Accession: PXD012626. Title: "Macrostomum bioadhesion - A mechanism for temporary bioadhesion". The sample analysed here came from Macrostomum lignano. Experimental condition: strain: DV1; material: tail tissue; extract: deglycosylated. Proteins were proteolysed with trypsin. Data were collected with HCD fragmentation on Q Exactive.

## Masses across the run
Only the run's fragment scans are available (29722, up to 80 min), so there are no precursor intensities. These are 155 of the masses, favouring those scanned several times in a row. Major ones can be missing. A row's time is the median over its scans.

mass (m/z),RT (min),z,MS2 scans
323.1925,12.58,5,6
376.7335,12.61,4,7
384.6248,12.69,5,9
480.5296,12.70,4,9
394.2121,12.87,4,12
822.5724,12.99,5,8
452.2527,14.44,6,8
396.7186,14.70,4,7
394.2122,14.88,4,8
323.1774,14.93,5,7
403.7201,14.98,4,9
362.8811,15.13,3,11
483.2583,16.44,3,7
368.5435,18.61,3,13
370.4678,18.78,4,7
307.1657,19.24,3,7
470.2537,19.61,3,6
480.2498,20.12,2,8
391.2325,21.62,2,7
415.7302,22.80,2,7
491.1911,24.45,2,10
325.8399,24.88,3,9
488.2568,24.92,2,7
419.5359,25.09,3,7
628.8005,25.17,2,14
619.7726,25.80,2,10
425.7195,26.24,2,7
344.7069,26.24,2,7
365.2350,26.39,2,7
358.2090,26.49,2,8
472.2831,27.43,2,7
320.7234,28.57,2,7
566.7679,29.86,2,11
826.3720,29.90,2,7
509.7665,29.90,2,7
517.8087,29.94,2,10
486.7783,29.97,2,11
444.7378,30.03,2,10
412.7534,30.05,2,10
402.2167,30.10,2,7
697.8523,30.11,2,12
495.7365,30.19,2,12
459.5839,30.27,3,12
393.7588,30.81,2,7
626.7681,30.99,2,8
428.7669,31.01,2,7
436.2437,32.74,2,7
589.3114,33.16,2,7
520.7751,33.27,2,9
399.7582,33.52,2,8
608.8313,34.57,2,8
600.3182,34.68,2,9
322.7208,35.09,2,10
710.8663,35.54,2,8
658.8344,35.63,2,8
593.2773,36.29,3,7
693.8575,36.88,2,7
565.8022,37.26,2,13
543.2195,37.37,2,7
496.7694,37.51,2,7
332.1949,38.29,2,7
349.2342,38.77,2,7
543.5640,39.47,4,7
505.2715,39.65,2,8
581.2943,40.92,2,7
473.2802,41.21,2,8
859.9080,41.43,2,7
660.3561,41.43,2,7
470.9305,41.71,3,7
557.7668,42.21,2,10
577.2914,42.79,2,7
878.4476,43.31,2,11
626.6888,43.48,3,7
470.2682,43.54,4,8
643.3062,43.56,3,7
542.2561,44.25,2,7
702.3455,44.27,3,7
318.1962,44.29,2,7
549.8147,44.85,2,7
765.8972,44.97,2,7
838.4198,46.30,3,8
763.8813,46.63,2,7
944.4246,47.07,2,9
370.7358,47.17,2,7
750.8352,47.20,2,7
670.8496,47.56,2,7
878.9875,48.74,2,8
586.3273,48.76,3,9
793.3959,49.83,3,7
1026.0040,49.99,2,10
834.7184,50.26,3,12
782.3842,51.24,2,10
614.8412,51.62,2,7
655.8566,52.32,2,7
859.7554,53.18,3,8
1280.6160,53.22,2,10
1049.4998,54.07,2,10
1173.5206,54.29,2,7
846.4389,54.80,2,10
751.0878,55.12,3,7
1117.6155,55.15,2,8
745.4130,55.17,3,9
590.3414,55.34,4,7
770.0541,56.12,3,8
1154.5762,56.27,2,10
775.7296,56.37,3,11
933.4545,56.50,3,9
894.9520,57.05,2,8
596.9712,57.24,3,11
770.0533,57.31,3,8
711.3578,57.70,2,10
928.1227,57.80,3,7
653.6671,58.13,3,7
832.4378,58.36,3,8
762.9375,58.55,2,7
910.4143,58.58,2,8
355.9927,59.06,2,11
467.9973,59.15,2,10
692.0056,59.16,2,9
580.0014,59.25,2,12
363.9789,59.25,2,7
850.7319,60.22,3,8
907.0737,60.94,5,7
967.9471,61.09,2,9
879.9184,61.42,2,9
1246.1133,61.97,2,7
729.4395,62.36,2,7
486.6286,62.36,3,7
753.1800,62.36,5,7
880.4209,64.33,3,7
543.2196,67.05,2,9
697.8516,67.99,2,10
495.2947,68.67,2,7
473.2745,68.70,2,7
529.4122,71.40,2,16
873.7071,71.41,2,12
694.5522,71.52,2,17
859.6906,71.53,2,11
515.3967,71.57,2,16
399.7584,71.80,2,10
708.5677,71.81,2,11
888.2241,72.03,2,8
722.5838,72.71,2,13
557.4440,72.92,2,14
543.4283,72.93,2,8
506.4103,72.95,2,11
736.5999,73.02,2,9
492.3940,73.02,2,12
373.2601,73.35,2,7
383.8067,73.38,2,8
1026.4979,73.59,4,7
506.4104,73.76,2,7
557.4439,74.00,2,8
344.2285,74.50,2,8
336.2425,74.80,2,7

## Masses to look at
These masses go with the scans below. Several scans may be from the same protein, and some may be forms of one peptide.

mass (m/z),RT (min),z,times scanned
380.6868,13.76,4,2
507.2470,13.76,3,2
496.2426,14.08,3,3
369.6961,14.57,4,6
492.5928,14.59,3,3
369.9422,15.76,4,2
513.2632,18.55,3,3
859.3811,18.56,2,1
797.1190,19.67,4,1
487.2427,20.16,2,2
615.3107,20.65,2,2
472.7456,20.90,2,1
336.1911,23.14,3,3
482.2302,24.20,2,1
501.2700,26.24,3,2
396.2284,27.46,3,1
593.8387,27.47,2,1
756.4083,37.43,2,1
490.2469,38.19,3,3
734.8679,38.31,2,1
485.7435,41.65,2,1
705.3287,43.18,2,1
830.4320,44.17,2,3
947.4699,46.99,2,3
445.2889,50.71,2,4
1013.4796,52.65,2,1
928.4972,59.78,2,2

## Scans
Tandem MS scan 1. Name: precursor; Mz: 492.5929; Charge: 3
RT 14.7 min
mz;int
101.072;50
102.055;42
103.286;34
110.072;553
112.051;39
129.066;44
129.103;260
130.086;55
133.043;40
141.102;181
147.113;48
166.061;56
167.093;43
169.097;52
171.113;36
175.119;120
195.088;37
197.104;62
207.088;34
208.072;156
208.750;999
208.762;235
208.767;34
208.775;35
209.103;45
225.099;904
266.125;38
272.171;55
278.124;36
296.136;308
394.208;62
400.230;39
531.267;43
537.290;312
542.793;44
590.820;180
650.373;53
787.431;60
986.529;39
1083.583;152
Top hit: SHAPPAQHIHQPR
Reliability: almost certain, 99%
Other candidates: none in contention
From: Death-associated protein 1 (A0A1I8HH18)
Fragment annotation:
101.072  imm(Q)
110.072  imm(H)
141.102  int AP-28
169.097  int AP
175.119  y1
197.104  a2
207.088  b2-18
209.103  int HA
225.099  b2
266.125  int QH
272.171  y2
278.124  b3-18
296.136  b3
394.208  int PPAQ
400.230  y3
531.267  int PPAQH
537.290  y4
590.820  y10^2
650.373  y5
787.431  y6
986.529  y8
1083.583  y9

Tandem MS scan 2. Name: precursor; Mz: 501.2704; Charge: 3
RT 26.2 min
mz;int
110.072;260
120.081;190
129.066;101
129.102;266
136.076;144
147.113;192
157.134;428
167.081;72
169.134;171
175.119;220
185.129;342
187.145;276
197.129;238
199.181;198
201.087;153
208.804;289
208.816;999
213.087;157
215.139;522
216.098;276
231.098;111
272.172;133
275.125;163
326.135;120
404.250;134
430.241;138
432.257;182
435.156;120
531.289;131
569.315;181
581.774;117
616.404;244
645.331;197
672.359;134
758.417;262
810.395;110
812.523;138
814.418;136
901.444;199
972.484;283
Top hit: HHC(+57.02)PSAPVVLVGTK
Reliability: highly likely, 90%
Other candidates: none in contention
From: a variant or close relative of P-type phospholipid transporter (A0A1I8JBR7)
Fragment annotation:
110.072  imm(H)
129.102  y1-18
147.113  y1
275.125  b2
404.250  y4
435.156  b3
616.404  y6
812.523  y8

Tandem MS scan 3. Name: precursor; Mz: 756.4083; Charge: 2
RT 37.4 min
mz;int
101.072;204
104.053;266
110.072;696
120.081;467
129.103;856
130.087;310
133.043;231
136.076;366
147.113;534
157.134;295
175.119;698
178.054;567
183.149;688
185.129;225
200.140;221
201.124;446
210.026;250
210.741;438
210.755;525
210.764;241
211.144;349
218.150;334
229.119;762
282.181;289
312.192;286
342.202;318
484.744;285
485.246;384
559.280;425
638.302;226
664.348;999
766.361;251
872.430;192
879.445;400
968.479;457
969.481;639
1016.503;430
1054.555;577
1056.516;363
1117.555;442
Top hit: LAPITHLQGMTMAK
Reliability: almost certain, 99%
Other candidates: none in contention
From: P-type phospholipid transporter (A0A1I8JBR7)
Fragment annotation:
101.072  imm(Q)
104.053  imm(M)
110.072  imm(H)
129.103  y1-18
130.087  y1-17
147.113  y1
157.134  a2
185.129  b2
200.140  y2-18
201.124  y2-17
218.150  y2
282.181  b3
312.192  int PIT
559.280  y10^2
638.302  y6
664.348  y12^2
766.361  y7
879.445  y8
1016.503  y9
1117.555  y10

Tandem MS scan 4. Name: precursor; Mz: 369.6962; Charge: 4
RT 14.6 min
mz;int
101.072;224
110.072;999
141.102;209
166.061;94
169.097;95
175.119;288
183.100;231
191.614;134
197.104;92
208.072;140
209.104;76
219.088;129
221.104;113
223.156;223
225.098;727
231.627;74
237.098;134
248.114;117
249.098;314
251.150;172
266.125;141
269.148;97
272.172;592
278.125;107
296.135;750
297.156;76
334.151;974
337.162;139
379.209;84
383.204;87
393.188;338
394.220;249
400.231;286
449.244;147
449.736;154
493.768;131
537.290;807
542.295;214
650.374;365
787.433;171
Same neutral mass as scan 1, at another charge and at about the same time. Recurring here: scan 1's b2, b3, y1, y2, y3, y4, y5 and y6.
Top hit: SHAPPAQHIHQPR
Reliability: almost certain, 99%
Other candidates: none in contention
From: Death-associated protein 1 (A0A1I8HH18)
Fragment annotation:
101.072  imm(Q)
110.072  imm(H)
141.102  int AP-28
169.097  int AP
175.119  y1
197.104  a2
209.104  int HA
223.156  int HI-28
225.098  b2
251.150  int HI
266.125  int QH
269.148  y4^2
272.172  y2
278.125  b3-18
296.135  b3
297.156  int PAQ
337.162  int AQH
379.209  int QHI
383.204  y3-17
393.188  b4
394.220  y6^2
400.231  y3
449.736  y7-17^2
493.768  y8^2
537.290  y4
542.295  y9^2
650.374  y5
787.433  y6

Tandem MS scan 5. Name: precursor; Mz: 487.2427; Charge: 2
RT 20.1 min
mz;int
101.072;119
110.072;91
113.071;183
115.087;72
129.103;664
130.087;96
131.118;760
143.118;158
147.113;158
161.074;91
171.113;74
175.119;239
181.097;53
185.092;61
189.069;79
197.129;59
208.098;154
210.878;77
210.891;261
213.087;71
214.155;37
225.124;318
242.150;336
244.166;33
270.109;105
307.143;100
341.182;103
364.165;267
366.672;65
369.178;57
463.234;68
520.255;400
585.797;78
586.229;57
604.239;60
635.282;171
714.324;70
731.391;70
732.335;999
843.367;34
Top hit: LQPDGVGC(+57.02)K
Reliability: almost certain, 99%
Other candidates: none in contention
From: P-type phospholipid transporter (A0A1I8JBR7)
Fragment annotation:
101.072  imm(Q)
129.103  y1-18
130.087  y1-17
147.113  y1
185.092  int PD-28
213.087  int PD
214.155  a2
225.124  b2-17
242.150  b2
270.109  int PDG
307.143  y2
364.165  y3
366.672  y7^2
369.178  int PDGV
463.234  y4
520.255  y5
586.229  int PDGVGC(+57.02)
635.282  y6
714.324  y7-18
732.335  y7
843.367  y8-17

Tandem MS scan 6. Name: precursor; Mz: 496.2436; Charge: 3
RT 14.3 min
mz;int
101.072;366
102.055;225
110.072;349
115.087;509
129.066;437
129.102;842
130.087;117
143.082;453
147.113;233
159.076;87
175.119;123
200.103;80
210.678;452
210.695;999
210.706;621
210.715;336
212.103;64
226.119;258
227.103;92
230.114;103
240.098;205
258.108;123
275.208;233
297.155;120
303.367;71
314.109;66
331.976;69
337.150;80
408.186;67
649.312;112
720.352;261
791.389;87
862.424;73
Top hit: AAQEPQAAASGDDKK
Reliability: almost certain, 99%
Other candidates: none in contention
From: Death-associated protein 1 (A0A1I8HH18)
Fragment annotation:
101.072  imm(Q)
102.055  imm(E)
115.087  a2
129.102  y1-18
130.087  y1-17
143.082  b2
147.113  y1
212.103  int AAS-18
230.114  int AAS
275.208  y2
297.155  int PQA
649.312  y6
720.352  y7
791.389  y8
862.424  y9

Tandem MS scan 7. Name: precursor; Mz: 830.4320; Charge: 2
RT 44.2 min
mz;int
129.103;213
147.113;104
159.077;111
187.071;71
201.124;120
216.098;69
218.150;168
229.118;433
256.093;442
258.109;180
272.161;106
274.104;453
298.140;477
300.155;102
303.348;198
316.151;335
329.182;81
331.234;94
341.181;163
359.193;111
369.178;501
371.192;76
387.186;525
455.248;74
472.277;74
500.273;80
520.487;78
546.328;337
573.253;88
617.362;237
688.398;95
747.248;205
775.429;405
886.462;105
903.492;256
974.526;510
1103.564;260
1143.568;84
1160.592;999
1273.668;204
Top hit: IDSALGEAQSAASQLAK
Reliability: almost certain, 99%
Other candidates: none in contention
From: Receptor expression-enhancing protein (A0A1I8HXC2)
Fragment annotation:
129.103  y1-18
147.113  y1
159.077  int SA
187.071  int GE
201.124  a2
216.098  int QS
218.150  y2
229.118  b2
256.093  int DSA-18
258.109  int GEA
272.161  int SAL
274.104  int DSA
298.140  b3-18
300.155  int LGE
316.151  b3
329.182  int SQL
331.234  y3
359.193  a4
369.178  b4-18
371.192  int ALGE
387.186  b4
472.277  a5
500.273  b5
546.328  y5
617.362  y6
688.398  y7
775.429  y8
886.462  y9-17
903.492  y9
974.526  y10
1103.564  y11
1143.568  y12-17
1160.592  y12
1273.668  y13

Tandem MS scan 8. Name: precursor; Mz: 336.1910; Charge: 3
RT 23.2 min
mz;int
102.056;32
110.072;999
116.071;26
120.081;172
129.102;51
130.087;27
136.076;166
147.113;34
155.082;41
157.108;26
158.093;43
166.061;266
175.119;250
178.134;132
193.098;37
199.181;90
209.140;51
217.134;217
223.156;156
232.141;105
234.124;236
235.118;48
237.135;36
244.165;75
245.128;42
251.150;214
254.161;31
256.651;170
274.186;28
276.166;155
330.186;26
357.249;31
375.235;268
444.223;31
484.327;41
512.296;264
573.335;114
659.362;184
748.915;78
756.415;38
Top hit: LHPFHVTR
Reliability: almost certain, 99%
Other candidates: none in contention
From: P-type phospholipid transporter (A0A1I8JBR7)
Fragment annotation:
110.072  imm(H)
120.081  imm(F)
157.108  y1-18
158.093  y1-17
175.119  y1
209.140  int HV-28
217.134  int PF-28
223.156  a2
235.118  int HP
237.135  int HV
245.128  int PF
251.150  b2
256.651  y4^2
276.166  y2
330.186  y5^2
375.235  y3
512.296  y4
659.362  y5
756.415  y6

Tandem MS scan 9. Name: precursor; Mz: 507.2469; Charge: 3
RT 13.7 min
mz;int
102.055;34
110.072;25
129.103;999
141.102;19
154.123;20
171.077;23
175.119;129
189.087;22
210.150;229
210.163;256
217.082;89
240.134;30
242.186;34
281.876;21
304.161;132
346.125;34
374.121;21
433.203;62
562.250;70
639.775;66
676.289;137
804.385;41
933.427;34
Top hit: LKTDEEKNEEER
Reliability: almost certain, 98%
Other candidates: none in contention
From: GPN-loop GTPase 1 (A0A1I8IYE3)
Fragment annotation:
102.055  imm(E)
175.119  y1
242.186  b2
304.161  y2
346.125  int TDE
374.121  int DEE
433.203  y3
562.250  y4
639.775  y10^2
676.289  y5
804.385  y6
933.427  y7

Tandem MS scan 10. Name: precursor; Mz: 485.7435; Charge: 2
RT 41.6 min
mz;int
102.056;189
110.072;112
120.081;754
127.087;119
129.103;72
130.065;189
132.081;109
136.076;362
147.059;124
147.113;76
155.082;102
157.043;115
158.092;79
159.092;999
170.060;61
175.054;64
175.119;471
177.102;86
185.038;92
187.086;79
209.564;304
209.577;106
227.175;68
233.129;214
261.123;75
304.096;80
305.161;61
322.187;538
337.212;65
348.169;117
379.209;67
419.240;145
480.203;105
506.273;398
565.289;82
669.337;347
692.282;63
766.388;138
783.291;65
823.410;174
Top hit: FGPYSPFR
Reliability: almost certain, 99%
Other candidates: none in contention
From: NADH:ubiquinone oxidoreductase-like 20kDa subunit domain-containing protein (BOX15_Mlig002120g10, A0A267E2M6)
Fragment annotation:
120.081  imm(F)
127.087  int GP-28
136.076  imm(Y)
155.082  int GP
158.092  y1-17
175.119  y1
177.102  a2
187.086  b2-18
233.129  int PY-28
261.123  int PY
305.161  y2-17
322.187  y2
419.240  y3
506.273  y4
669.337  y5
766.388  y6
823.410  y7

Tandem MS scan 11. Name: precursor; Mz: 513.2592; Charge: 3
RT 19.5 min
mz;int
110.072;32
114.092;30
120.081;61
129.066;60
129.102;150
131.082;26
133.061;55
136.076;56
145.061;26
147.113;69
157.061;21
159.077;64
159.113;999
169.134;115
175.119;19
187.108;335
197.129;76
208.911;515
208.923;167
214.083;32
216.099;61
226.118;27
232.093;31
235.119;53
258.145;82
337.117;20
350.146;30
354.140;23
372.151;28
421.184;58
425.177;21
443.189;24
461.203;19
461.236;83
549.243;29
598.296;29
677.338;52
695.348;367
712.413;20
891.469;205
Top hit: SVASSSGAPVPHDAQK
Reliability: highly likely, 90%
Other candidates: none in contention
From: NADH:ubiquinone oxidoreductase-like 20kDa subunit domain-containing protein (BOX15_Mlig002120g10, A0A267E2M6)
Fragment annotation:
110.072  imm(H)
129.066  int GA
129.102  y1-18
131.082  int AS-28
145.061  int SG
147.113  y1
159.077  int AS
159.113  a2
169.134  int PV-28
187.108  b2
197.129  int PV
214.083  int SSG-18
216.099  int SGA
226.118  int GAP
232.093  int SSG
235.119  int PH
258.145  b3
350.146  int PHD
421.184  int PHDA
461.236  y4
549.243  int PHDAQ
598.296  y5
677.338  y6-18
695.348  y6
891.469  y8

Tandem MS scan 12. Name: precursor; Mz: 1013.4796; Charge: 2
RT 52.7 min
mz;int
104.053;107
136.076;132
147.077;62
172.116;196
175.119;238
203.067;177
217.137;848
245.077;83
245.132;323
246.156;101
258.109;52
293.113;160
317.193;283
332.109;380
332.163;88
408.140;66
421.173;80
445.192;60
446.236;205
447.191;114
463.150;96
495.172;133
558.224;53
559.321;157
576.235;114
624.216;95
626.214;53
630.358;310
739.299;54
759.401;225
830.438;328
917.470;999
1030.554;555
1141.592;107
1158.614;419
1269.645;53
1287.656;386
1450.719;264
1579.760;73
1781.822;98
Top hit: MISDEYEQLSAEALEAAR
Reliability: almost certain, 99%
Other candidates: none in contention
From: P-type phospholipid transporter (A0A1I8JBR7)
Fragment annotation:
104.053  imm(M)
136.076  imm(Y)
175.119  y1
203.067  int SD
217.137  a2
245.077  int DE
245.132  b2
246.156  y2
258.109  int EQ
293.113  int EY
317.193  y3
332.109  int SDE
332.163  b3
408.140  int DEY
421.173  int YEQ
445.192  int ISDE
446.236  y4
447.191  b4
495.172  int SDEY
558.224  b5-18
559.321  y5
576.235  b5
630.358  y6
739.299  b6
759.401  y7
830.438  y8
917.470  y9
1030.554  y10
1141.592  y11-17
1158.614  y11
1269.645  y12-18
1287.656  y12
1450.719  y13
1579.760  y14
1781.822  y16

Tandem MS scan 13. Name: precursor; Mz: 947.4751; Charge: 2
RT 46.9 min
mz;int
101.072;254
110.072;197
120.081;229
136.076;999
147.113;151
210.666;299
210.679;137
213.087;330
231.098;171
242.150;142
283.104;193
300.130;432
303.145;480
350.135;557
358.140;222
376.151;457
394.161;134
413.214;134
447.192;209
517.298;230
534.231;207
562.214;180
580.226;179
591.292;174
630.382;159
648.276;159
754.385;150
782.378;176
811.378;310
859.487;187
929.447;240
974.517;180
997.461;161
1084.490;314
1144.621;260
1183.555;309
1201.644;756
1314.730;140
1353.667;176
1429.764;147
Top hit: ETYADIGGLDTQIQEIK
Reliability: almost certain, 99%
Other candidates: none in contention
From: GPN-loop GTPase 1 (A0A1I8IYE3)
Fragment annotation:
101.072  imm(Q)
136.076  imm(Y)
147.113  y1
213.087  b2-18
231.098  b2
242.150  int QI
350.135  int YAD
376.151  b3-18
394.161  b3
447.192  b4-18
517.298  y4
562.214  b5-18
580.226  b5
630.382  y5
859.487  y7
974.517  y8
1144.621  y10
1201.644  y11
1314.730  y12
1429.764  y13

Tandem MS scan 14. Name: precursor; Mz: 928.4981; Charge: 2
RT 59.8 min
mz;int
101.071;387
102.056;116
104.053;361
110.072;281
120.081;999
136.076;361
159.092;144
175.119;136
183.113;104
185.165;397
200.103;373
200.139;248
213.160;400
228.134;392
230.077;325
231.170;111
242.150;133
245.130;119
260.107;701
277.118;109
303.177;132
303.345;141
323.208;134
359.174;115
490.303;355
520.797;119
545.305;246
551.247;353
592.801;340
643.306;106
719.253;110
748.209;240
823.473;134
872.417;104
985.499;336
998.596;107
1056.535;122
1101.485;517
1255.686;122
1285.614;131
Top hit: MQVELQELQLVLEQR
Reliability: more likely than not, 65%
Other candidates: none in contention
From: non-specific serine/threonine protein kinase (BOX15_Mlig003068g1, A0A267EUD1), if the peptide is right
Fragment annotation:
101.071  imm(Q)
102.056  imm(E)
104.053  imm(M)
175.119  y1
260.107  b2
303.177  y2
359.174  b3
545.305  y4
998.596  y8
1255.686  y10

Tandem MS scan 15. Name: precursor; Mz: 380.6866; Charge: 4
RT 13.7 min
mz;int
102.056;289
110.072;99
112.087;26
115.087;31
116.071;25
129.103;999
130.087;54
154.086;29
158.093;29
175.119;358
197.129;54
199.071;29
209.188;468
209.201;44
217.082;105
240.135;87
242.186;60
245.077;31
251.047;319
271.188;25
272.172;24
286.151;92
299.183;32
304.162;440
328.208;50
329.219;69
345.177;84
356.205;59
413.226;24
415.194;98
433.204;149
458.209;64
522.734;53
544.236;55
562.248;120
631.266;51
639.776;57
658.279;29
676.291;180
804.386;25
Same neutral mass as scan 9, at another charge and at about the same time. Shared peaks include that scan's b2, y1, y2, y3, y4, y5, y6 and y10^2.
Top hit: LKTDEEKNEEER
Reliability: almost certain, 99%
Other candidates: none in contention
From: GPN-loop GTPase 1 (A0A1I8IYE3)
Fragment annotation:
102.056  imm(E)
112.087  imm(R-17)
158.093  y1-17
175.119  y1
242.186  b2
286.151  y2-18
304.162  y2
345.177  int KTD
415.194  y3-18
433.204  y3
458.209  y7-18^2
522.734  y8-18^2
544.236  y4-18
562.248  y4
631.266  y10-17^2
639.776  y10^2
658.279  y5-18
676.291  y5
804.386  y6

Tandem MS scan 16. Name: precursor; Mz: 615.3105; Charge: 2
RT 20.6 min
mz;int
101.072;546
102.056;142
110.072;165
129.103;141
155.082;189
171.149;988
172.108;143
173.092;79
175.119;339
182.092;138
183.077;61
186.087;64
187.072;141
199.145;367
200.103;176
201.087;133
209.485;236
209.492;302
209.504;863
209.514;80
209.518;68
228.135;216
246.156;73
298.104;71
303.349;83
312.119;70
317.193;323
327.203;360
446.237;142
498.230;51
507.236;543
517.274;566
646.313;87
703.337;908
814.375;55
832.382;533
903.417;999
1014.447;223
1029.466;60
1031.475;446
Top hit: VVQAEGEAEAAR
Reliability: almost certain, 99%
Other candidates: none in contention
From: Prohibitin (A0A1I8IBA9)
Fragment annotation:
101.072  imm(Q)
102.056  imm(E)
171.149  a2
172.108  int QA-28
173.092  int AE-28
175.119  y1
183.077  int AE-18
187.072  int EG
199.145  b2
200.103  int QA
201.087  int AE
228.135  int VQ
246.156  y2
317.193  y3
327.203  b3
446.237  y4
507.236  y10-18^2
517.274  y5
646.313  y6
703.337  y7
814.375  y8-18
832.382  y8
903.417  y9
1014.447  y10-17
1031.475  y10

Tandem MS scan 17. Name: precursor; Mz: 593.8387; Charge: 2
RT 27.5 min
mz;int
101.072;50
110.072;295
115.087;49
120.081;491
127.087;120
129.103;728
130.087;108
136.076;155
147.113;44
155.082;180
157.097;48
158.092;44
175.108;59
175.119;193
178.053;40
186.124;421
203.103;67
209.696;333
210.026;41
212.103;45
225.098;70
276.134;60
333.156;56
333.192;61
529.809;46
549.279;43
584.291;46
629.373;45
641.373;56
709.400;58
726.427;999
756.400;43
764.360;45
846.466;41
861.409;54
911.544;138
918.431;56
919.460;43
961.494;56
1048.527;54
Top hit: GAFGKPNGLVAR
Reliability: almost certain, 99%
Other candidates: none in contention
From: P-type phospholipid transporter (A0A1I8JBR7)
Fragment annotation:
101.072  a2
120.081  imm(F)
158.092  y1-17
175.119  y1
276.134  b3
333.156  b4
333.192  int FGK
529.809  y10^2
629.373  y6
709.400  y7-17
726.427  y7
911.544  y9

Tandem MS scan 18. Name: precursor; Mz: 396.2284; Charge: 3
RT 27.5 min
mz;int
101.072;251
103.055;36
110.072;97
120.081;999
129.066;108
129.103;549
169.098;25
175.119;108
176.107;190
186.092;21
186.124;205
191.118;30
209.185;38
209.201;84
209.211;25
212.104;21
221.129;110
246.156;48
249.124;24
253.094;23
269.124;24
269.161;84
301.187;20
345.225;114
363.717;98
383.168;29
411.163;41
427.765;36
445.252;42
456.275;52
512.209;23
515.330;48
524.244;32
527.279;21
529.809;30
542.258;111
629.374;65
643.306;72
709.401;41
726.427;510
The same neutral mass as scan 17, in a different charge state and at about the same time. The peaks in common include scan 17's y1, y6, y7 and y10^2.
Top hit: GAFGKPNGLVAR
Reliability: almost certain, 99%
Other candidates: none in contention
From: P-type phospholipid transporter (A0A1I8JBR7)
Fragment annotation:
101.072  a2
120.081  imm(F)
129.066  b2
175.119  y1
186.124  int GK
212.104  int PN
246.156  y2
269.124  int PNG
345.225  y3
363.717  y7^2
427.765  y8^2
456.275  y9^2
515.330  y5
529.809  y10^2
629.374  y6
709.401  y7-17
726.427  y7

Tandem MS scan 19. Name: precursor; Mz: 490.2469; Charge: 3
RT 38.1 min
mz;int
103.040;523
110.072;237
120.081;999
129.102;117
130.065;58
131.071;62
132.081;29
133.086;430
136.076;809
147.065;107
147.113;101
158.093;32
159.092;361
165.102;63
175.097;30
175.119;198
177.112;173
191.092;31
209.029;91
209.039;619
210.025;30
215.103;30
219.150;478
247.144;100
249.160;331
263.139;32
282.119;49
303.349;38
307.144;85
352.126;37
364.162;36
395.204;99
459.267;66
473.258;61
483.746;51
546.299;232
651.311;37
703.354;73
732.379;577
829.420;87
Top hit: YLPEHGPLDNWK
Reliability: highly likely, 90%
Other candidates: none in contention
From: P-type phospholipid transporter (A0A1I8JBR7)
Fragment annotation:
110.072  imm(H)
129.102  y1-18
136.076  imm(Y)
147.113  y1
159.092  imm(W)
249.160  a2
364.162  int PEH
483.746  y8^2
829.420  y7

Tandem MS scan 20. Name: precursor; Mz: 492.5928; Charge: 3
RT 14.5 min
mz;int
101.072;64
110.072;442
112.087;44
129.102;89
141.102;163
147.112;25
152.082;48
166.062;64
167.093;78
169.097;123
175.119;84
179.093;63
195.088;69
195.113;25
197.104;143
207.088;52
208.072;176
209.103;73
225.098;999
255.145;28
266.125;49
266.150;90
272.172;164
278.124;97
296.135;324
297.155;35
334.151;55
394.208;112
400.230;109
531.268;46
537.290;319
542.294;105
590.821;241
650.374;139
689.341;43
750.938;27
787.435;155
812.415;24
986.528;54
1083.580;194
Same precursor as scan 1 and at about the same time. Shared peaks include scan 1's y2, y3, y4, y5, y6, y8, y9 and y10^2.
Top hit: SHAPPAQHIHQPR
Reliability: almost certain, 99%
Other candidates: none in contention
From: Death-associated protein 1 (A0A1I8HH18)
Fragment annotation:
101.072  imm(Q)
110.072  imm(H)
112.087  imm(R-17)
141.102  int AP-28
169.097  int AP
175.119  y1
195.113  int PP
197.104  a2
207.088  b2-18
209.103  int HA
225.098  b2
255.145  y2-17
266.125  int QH
266.150  int APP
272.172  y2
278.124  b3-18
296.135  b3
297.155  int PAQ
394.208  int PPAQ
400.230  y3
531.268  int PPAQH
537.290  y4
542.294  y9^2
590.821  y10^2
650.374  y5
689.341  b7
787.435  y6
986.528  y8
1083.580  y9

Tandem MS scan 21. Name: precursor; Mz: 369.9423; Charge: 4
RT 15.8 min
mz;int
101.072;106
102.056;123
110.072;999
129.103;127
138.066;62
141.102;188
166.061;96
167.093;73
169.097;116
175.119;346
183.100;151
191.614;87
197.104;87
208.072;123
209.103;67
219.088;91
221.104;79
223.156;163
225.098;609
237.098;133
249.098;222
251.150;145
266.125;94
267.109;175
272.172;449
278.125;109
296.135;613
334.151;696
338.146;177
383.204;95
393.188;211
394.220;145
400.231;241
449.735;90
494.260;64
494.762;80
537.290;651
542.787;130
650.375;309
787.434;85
Against scan 1, the neutral mass is about 0.98 Da heavier. Shared peaks include that scan's b2, b3, y1, y2, y3, y4, y5 and y6.
Top hit: SHAPPAQ(+0.98)HIHQPR
Reliability: highly likely, 95%
Other candidates: none in contention
From: Death-associated protein 1 (A0A1I8HH18)
Fragment annotation:
101.072  imm(Q)
110.072  imm(H)
141.102  int AP-28
169.097  int AP
175.119  y1
197.104  a2
209.103  int HA
223.156  int HI-28
225.098  b2
251.150  int HI
266.125  int HQ
267.109  int Q(+0.98)H
272.172  y2
278.125  b3-18
296.135  b3
338.146  int AQ(+0.98)H
383.204  y3-17
393.188  b4
394.220  y6^2
400.231  y3
494.260  y8^2
537.290  y4
542.787  y9^2
650.375  y5
787.434  y6

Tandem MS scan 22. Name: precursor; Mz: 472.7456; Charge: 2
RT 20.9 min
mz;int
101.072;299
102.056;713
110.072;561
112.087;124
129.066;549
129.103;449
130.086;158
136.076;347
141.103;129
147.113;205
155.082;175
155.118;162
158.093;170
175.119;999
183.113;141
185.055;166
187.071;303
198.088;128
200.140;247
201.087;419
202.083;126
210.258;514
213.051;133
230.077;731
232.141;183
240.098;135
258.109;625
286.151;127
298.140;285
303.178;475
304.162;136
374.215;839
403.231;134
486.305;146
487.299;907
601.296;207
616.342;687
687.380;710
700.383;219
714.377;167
Top hit: AGEAEIAAGR
Reliability: almost certain, 99%
Other candidates: none in contention
From: non-specific serine/threonine protein kinase (BOX15_Mlig003068g1, A0A267EUD1)
Fragment annotation:
101.072  a2
102.056  imm(E)
112.087  imm(R-17)
129.066  b2
158.093  y1-17
175.119  y1
187.071  int GE
201.087  int EA
232.141  y2
240.098  b3-18
258.109  b3
286.151  y3-17
303.178  y3
374.215  y4
487.299  y5
616.342  y6
687.380  y7

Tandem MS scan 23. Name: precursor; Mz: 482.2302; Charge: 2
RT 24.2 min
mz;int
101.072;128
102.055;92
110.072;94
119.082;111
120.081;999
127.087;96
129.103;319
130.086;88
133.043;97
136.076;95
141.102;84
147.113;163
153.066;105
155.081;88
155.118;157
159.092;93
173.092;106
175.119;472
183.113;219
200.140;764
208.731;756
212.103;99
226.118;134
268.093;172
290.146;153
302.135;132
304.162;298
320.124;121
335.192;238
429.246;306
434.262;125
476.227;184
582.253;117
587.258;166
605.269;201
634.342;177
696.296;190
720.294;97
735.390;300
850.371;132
Top hit: LGPNYDER
Reliability: highly likely, 95%
Other candidates: none in contention
From: Prohibitin (A0A1I8IBA9)
Fragment annotation:
102.055  imm(E)
136.076  imm(Y)
175.119  y1
304.162  y2
582.253  y4
696.296  y5
850.371  y7

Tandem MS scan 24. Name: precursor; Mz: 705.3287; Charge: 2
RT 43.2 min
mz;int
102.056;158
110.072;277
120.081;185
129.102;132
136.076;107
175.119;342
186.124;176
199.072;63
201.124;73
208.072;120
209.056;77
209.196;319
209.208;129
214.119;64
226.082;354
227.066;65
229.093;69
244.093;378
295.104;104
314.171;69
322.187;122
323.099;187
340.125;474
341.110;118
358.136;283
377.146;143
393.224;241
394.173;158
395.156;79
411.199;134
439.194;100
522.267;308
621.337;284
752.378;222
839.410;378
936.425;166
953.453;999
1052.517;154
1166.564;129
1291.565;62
Top hit: ENNVNSMVEAFR
Reliability: almost certain, 99%
Other candidates: none in contention
From: P-type phospholipid transporter (A0A1I8JBR7)
Fragment annotation:
102.056  a1
120.081  imm(F)
175.119  y1
186.124  int NV-28
214.119  int NV
226.082  b2-18
227.066  b2-17
229.093  int NN
244.093  b2
322.187  y2
340.125  b3-18
341.110  b3-17
358.136  b3
393.224  y3
411.199  y7-18^2
439.194  b4-18
522.267  y4
621.337  y5
752.378  y6
839.410  y7
936.425  y8-17
953.453  y8
1052.517  y9
1166.564  y10

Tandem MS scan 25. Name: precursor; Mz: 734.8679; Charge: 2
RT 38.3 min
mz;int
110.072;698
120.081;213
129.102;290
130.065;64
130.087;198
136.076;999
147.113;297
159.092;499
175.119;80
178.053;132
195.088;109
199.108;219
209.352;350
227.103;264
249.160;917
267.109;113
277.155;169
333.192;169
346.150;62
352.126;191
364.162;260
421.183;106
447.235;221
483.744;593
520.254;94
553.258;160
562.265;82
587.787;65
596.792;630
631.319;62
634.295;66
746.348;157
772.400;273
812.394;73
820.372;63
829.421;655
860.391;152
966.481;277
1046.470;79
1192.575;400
Same neutral mass as scan 19, at another charge and at about the same time. The peaks in common include that scan's y1, y7 and y8^2.
Top hit: YLPEHGPLDNWK
Reliability: almost certain, 99%
Other candidates: none in contention
From: P-type phospholipid transporter (A0A1I8JBR7)
Fragment annotation:
110.072  imm(H)
129.102  y1-18
130.087  y1-17
136.076  imm(Y)
147.113  y1
159.092  imm(W)
195.088  int HG
199.108  int PE-28
227.103  int PE
249.160  a2
267.109  int EH
277.155  b2
333.192  y2
346.150  int PEH-18
364.162  int PEH
421.183  int PEHG
447.235  y3
483.744  y8^2
562.265  y4
587.787  y10-18^2
596.792  y10^2
631.319  int PEHGPL
772.400  y6
812.394  y7-17
829.421  y7
966.481  y8
1192.575  y10

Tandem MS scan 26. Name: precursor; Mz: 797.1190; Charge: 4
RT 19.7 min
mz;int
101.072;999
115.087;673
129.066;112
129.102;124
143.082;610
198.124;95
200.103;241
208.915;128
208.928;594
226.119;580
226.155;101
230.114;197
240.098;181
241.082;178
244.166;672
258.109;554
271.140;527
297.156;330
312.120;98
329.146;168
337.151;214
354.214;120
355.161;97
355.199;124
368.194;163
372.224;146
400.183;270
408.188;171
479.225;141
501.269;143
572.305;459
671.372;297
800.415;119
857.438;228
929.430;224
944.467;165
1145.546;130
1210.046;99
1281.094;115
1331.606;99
Top hit: AAQEPQAAASGDDKKEQEGESNSGEVAEQPK
Reliability: almost certain, 99%
Other candidates: none in contention
From: Death-associated protein 1 (A0A1I8HH18)
Fragment annotation:
101.072  imm(Q)
115.087  a2
129.102  y1-18
143.082  b2
198.124  int PQ-28
200.103  int AQ
226.119  int PQ
226.155  y2-18
230.114  int AAS
240.098  int QE-18
244.166  y2
258.109  int QE
271.140  b3
297.156  int PQA
329.146  int AQE
337.151  int QEP-18
354.214  y3-18
355.161  int QEP
355.199  y3-17
368.194  int PQAA
372.224  y3
400.183  b4
479.225  b5-18
501.269  y4
572.305  y5
671.372  y6
800.415  y7
857.438  y8
929.430  y27^3
944.467  y9
1145.546  y11
1210.046  y23^2
1281.094  y25^2
1331.606  y13

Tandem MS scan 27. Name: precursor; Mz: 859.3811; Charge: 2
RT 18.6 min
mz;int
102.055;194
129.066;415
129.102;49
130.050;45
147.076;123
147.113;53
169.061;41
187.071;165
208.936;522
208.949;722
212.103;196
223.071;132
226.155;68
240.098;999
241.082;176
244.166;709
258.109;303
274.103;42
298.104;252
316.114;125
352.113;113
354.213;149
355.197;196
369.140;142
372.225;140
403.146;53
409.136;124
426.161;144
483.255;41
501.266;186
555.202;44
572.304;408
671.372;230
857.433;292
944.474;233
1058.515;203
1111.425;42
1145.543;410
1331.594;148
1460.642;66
Compared with scan 26, this peptide measures about 1467.70 Da lighter. The peaks in common include that scan's y2, y3, y4, y5, y6, y8, y9 and y11.
Top hit: EQEGESNSGEVAEQPK
Reliability: almost certain, 99%
Other candidates: none in contention
From: Death-associated protein 1 (A0A1I8HH18)
Fragment annotation:
102.055  a1
129.102  y1-18
147.113  y1
169.061  int EG-18
187.071  int EG
226.155  y2-18
240.098  b2-18
241.082  b2-17
244.166  y2
258.109  b2
274.103  int GES
298.104  int EGE-18
316.114  int EGE
354.213  y3-18
355.197  y3-17
369.140  b3-18
372.225  y3
403.146  int EGES
426.161  b4-18
483.255  y4-18
501.266  y4
555.202  b5-18
572.304  y5
671.372  y6
857.433  y8
944.474  y9
1058.515  y10
1145.543  y11
1460.642  y14

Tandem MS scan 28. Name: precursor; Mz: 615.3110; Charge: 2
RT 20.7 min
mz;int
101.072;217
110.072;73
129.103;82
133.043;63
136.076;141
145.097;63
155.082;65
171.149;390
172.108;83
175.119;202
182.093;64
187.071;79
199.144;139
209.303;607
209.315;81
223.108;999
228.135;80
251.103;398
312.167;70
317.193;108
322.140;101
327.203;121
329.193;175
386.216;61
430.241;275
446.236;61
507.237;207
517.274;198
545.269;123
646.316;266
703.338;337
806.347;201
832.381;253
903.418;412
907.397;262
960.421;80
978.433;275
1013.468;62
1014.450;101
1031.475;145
Same precursor as scan 16 and at about the same time. The peaks in common include that scan's y3, y4, y5, y6, y7, y8, y9 and y10.
Top hit: VVQAEGEAEAAR
Reliability: almost certain, 99%
Other candidates: none in contention
From: Prohibitin (A0A1I8IBA9)
Fragment annotation:
101.072  imm(Q)
171.149  a2
175.119  y1
199.144  b2
317.193  y3
327.203  b3
446.236  y4
507.237  y10-18^2
517.274  y5
646.316  y6
703.338  y7
832.381  y8
903.418  y9
1013.468  y10-18
1014.450  y10-17
1031.475  y10

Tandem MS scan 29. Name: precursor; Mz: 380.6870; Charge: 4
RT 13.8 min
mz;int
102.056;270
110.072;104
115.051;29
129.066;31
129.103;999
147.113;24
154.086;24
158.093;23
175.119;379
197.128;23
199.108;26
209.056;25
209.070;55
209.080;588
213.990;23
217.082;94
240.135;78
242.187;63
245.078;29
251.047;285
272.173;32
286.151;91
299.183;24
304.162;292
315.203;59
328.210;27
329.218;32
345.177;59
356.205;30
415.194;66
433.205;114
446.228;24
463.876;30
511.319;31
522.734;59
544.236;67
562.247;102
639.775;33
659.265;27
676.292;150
The same neutral mass as scan 9, in a different charge state and at about the same time. Recurring here: that scan's b2, y1, y2, y3, y4, y5 and y10^2.
Top hit: LKTDEEKNEEER
Reliability: almost certain, 99%
Other candidates: none in contention
From: GPN-loop GTPase 1 (A0A1I8IYE3)
Fragment annotation:
102.056  imm(E)
158.093  y1-17
175.119  y1
242.187  b2
286.151  y2-18
304.162  y2
345.177  int KTD
415.194  y3-18
433.205  y3
522.734  y8-18^2
544.236  y4-18
562.247  y4
639.775  y10^2
659.265  y5-17
676.292  y5

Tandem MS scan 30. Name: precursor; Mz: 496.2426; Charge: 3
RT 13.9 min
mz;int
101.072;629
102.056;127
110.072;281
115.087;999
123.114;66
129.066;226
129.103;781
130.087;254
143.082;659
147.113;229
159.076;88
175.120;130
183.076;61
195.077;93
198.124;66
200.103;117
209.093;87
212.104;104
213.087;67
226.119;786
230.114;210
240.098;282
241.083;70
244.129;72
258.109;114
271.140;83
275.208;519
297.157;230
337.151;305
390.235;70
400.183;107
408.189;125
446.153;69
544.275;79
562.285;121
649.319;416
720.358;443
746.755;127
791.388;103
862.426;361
The same precursor as scan 6 and at about the same time. The peaks in common include that scan's b2, y1, y2, y6, y7, y8 and y9.
Top hit: AAQEPQAAASGDDKK
Reliability: almost certain, 99%
Other candidates: none in contention
From: Death-associated protein 1 (A0A1I8HH18)
Fragment annotation:
101.072  imm(Q)
102.056  imm(E)
115.087  a2
129.103  y1-18
130.087  y1-17
143.082  b2
147.113  y1
159.076  int AS
198.124  int PQ-28
200.103  int AQ
212.104  int AAS-18
226.119  int PQ
230.114  int AAS
240.098  int QE-18
244.129  y4-18^2
258.109  int QE
271.140  b3
275.208  y2
297.157  int PQA
390.235  y3
400.183  b4
544.275  y11^2
562.285  y5
649.319  y6
720.358  y7
791.388  y8
862.426  y9

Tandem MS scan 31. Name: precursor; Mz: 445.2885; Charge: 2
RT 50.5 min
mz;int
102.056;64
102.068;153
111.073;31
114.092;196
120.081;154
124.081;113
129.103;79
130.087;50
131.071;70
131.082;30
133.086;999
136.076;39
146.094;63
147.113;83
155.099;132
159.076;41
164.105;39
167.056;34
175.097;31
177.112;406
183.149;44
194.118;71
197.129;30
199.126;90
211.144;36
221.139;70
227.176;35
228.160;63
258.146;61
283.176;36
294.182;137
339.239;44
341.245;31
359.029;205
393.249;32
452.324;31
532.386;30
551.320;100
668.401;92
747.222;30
Top hit: unidentified

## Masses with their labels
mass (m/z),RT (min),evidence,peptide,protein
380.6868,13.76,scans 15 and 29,LKTDEEKNEEER,GPN-loop GTPase 1 (A0A1I8IYE3)
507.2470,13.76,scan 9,LKTDEEKNEEER,GPN-loop GTPase 1 (A0A1I8IYE3)
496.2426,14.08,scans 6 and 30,AAQEPQAAASGDDKK,Death-associated protein 1 (A0A1I8HH18)
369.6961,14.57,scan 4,SHAPPAQHIHQPR,Death-associated protein 1 (A0A1I8HH18)
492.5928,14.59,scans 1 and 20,SHAPPAQHIHQPR,Death-associated protein 1 (A0A1I8HH18)
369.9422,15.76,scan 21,SHAPPAQ(+0.98)HIHQPR,Death-associated protein 1 (A0A1I8HH18)
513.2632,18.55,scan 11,SVASSSGAPVPHDAQK,NADH:ubiquinone oxidoreductase-like 20kDa subunit domain-containing protein (A0A267E2M6)
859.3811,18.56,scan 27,EQEGESNSGEVAEQPK,Death-associated protein 1 (A0A1I8HH18)
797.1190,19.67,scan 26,AAQEPQAAASGDDKKEQEGESNSGEVAEQPK,Death-associated protein 1 (A0A1I8HH18)
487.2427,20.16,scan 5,LQPDGVGC(+57.02)K,P-type phospholipid transporter (A0A1I8JBR7)
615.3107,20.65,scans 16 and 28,VVQAEGEAEAAR,Prohibitin (A0A1I8IBA9)
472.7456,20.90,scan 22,AGEAEIAAGR,non-specific serine/threonine protein kinase (A0A267EUD1)
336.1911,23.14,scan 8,LHPFHVTR,P-type phospholipid transporter (A0A1I8JBR7)
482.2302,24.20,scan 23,LGPNYDER,Prohibitin (A0A1I8IBA9)
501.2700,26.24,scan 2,HHC(+57.02)PSAPVVLVGTK,a variant or close relative of P-type phospholipid transporter (A0A1I8JBR7)
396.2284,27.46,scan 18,GAFGKPNGLVAR,P-type phospholipid transporter (A0A1I8JBR7)
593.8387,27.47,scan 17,GAFGKPNGLVAR,P-type phospholipid transporter (A0A1I8JBR7)
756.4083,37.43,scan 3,LAPITHLQGMTMAK,P-type phospholipid transporter (A0A1I8JBR7)
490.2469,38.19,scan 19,YLPEHGPLDNWK,P-type phospholipid transporter (A0A1I8JBR7)
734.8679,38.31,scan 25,YLPEHGPLDNWK,P-type phospholipid transporter (A0A1I8JBR7)
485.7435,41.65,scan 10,FGPYSPFR,NADH:ubiquinone oxidoreductase-like 20kDa subunit domain-containing protein (A0A267E2M6)
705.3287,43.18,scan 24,ENNVNSMVEAFR,P-type phospholipid transporter (A0A1I8JBR7)
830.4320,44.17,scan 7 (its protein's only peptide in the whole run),IDSALGEAQSAASQLAK,Receptor expression-enhancing protein (A0A1I8HXC2) (rests on one peptide)
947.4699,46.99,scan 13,ETYADIGGLDTQIQEIK,GPN-loop GTPase 1 (A0A1I8IYE3)
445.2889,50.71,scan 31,"probably an ethoxylated polymer, in a series 44.026 Da apart in neutral mass",-
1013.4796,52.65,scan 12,MISDEYEQLSAEALEAAR,P-type phospholipid transporter (A0A1I8JBR7)
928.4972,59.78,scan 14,MQVELQELQLVLEQR (uncertain),"non-specific serine/threonine protein kinase (A0A267EUD1), if the peptide is right"

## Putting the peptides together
- Scans 1, 4, 6, 20, 21, 26, 27 and 30: 4 peptides of Death-associated protein 1 (A0A1I8HH18). These scans cover residues 36-66 and 101-113 of its 114 residues.
- Scans 2, 3, 5, 8, 12, 17, 18, 19, 24 and 25: 8 peptides of P-type phospholipid transporter (A0A1I8JBR7) or of its close relatives.
- Scans 9, 13, 15 and 29: 2 peptides of GPN-loop GTPase 1 (A0A1I8IYE3). These scans cover residues 80-91 and 177-193 of its 796 residues.
- Scans 10 and 11: 2 peptides of NADH:ubiquinone oxidoreductase-like 20kDa subunit domain-containing protein (BOX15_Mlig002120g10, A0A267E2M6). These scans cover residues 39-62 of its 221 residues.
- Scans 16, 23 and 28: 2 peptides of Prohibitin (A0A1I8IBA9). These scans cover residues 114-121 and 215-226 of its 311 residues.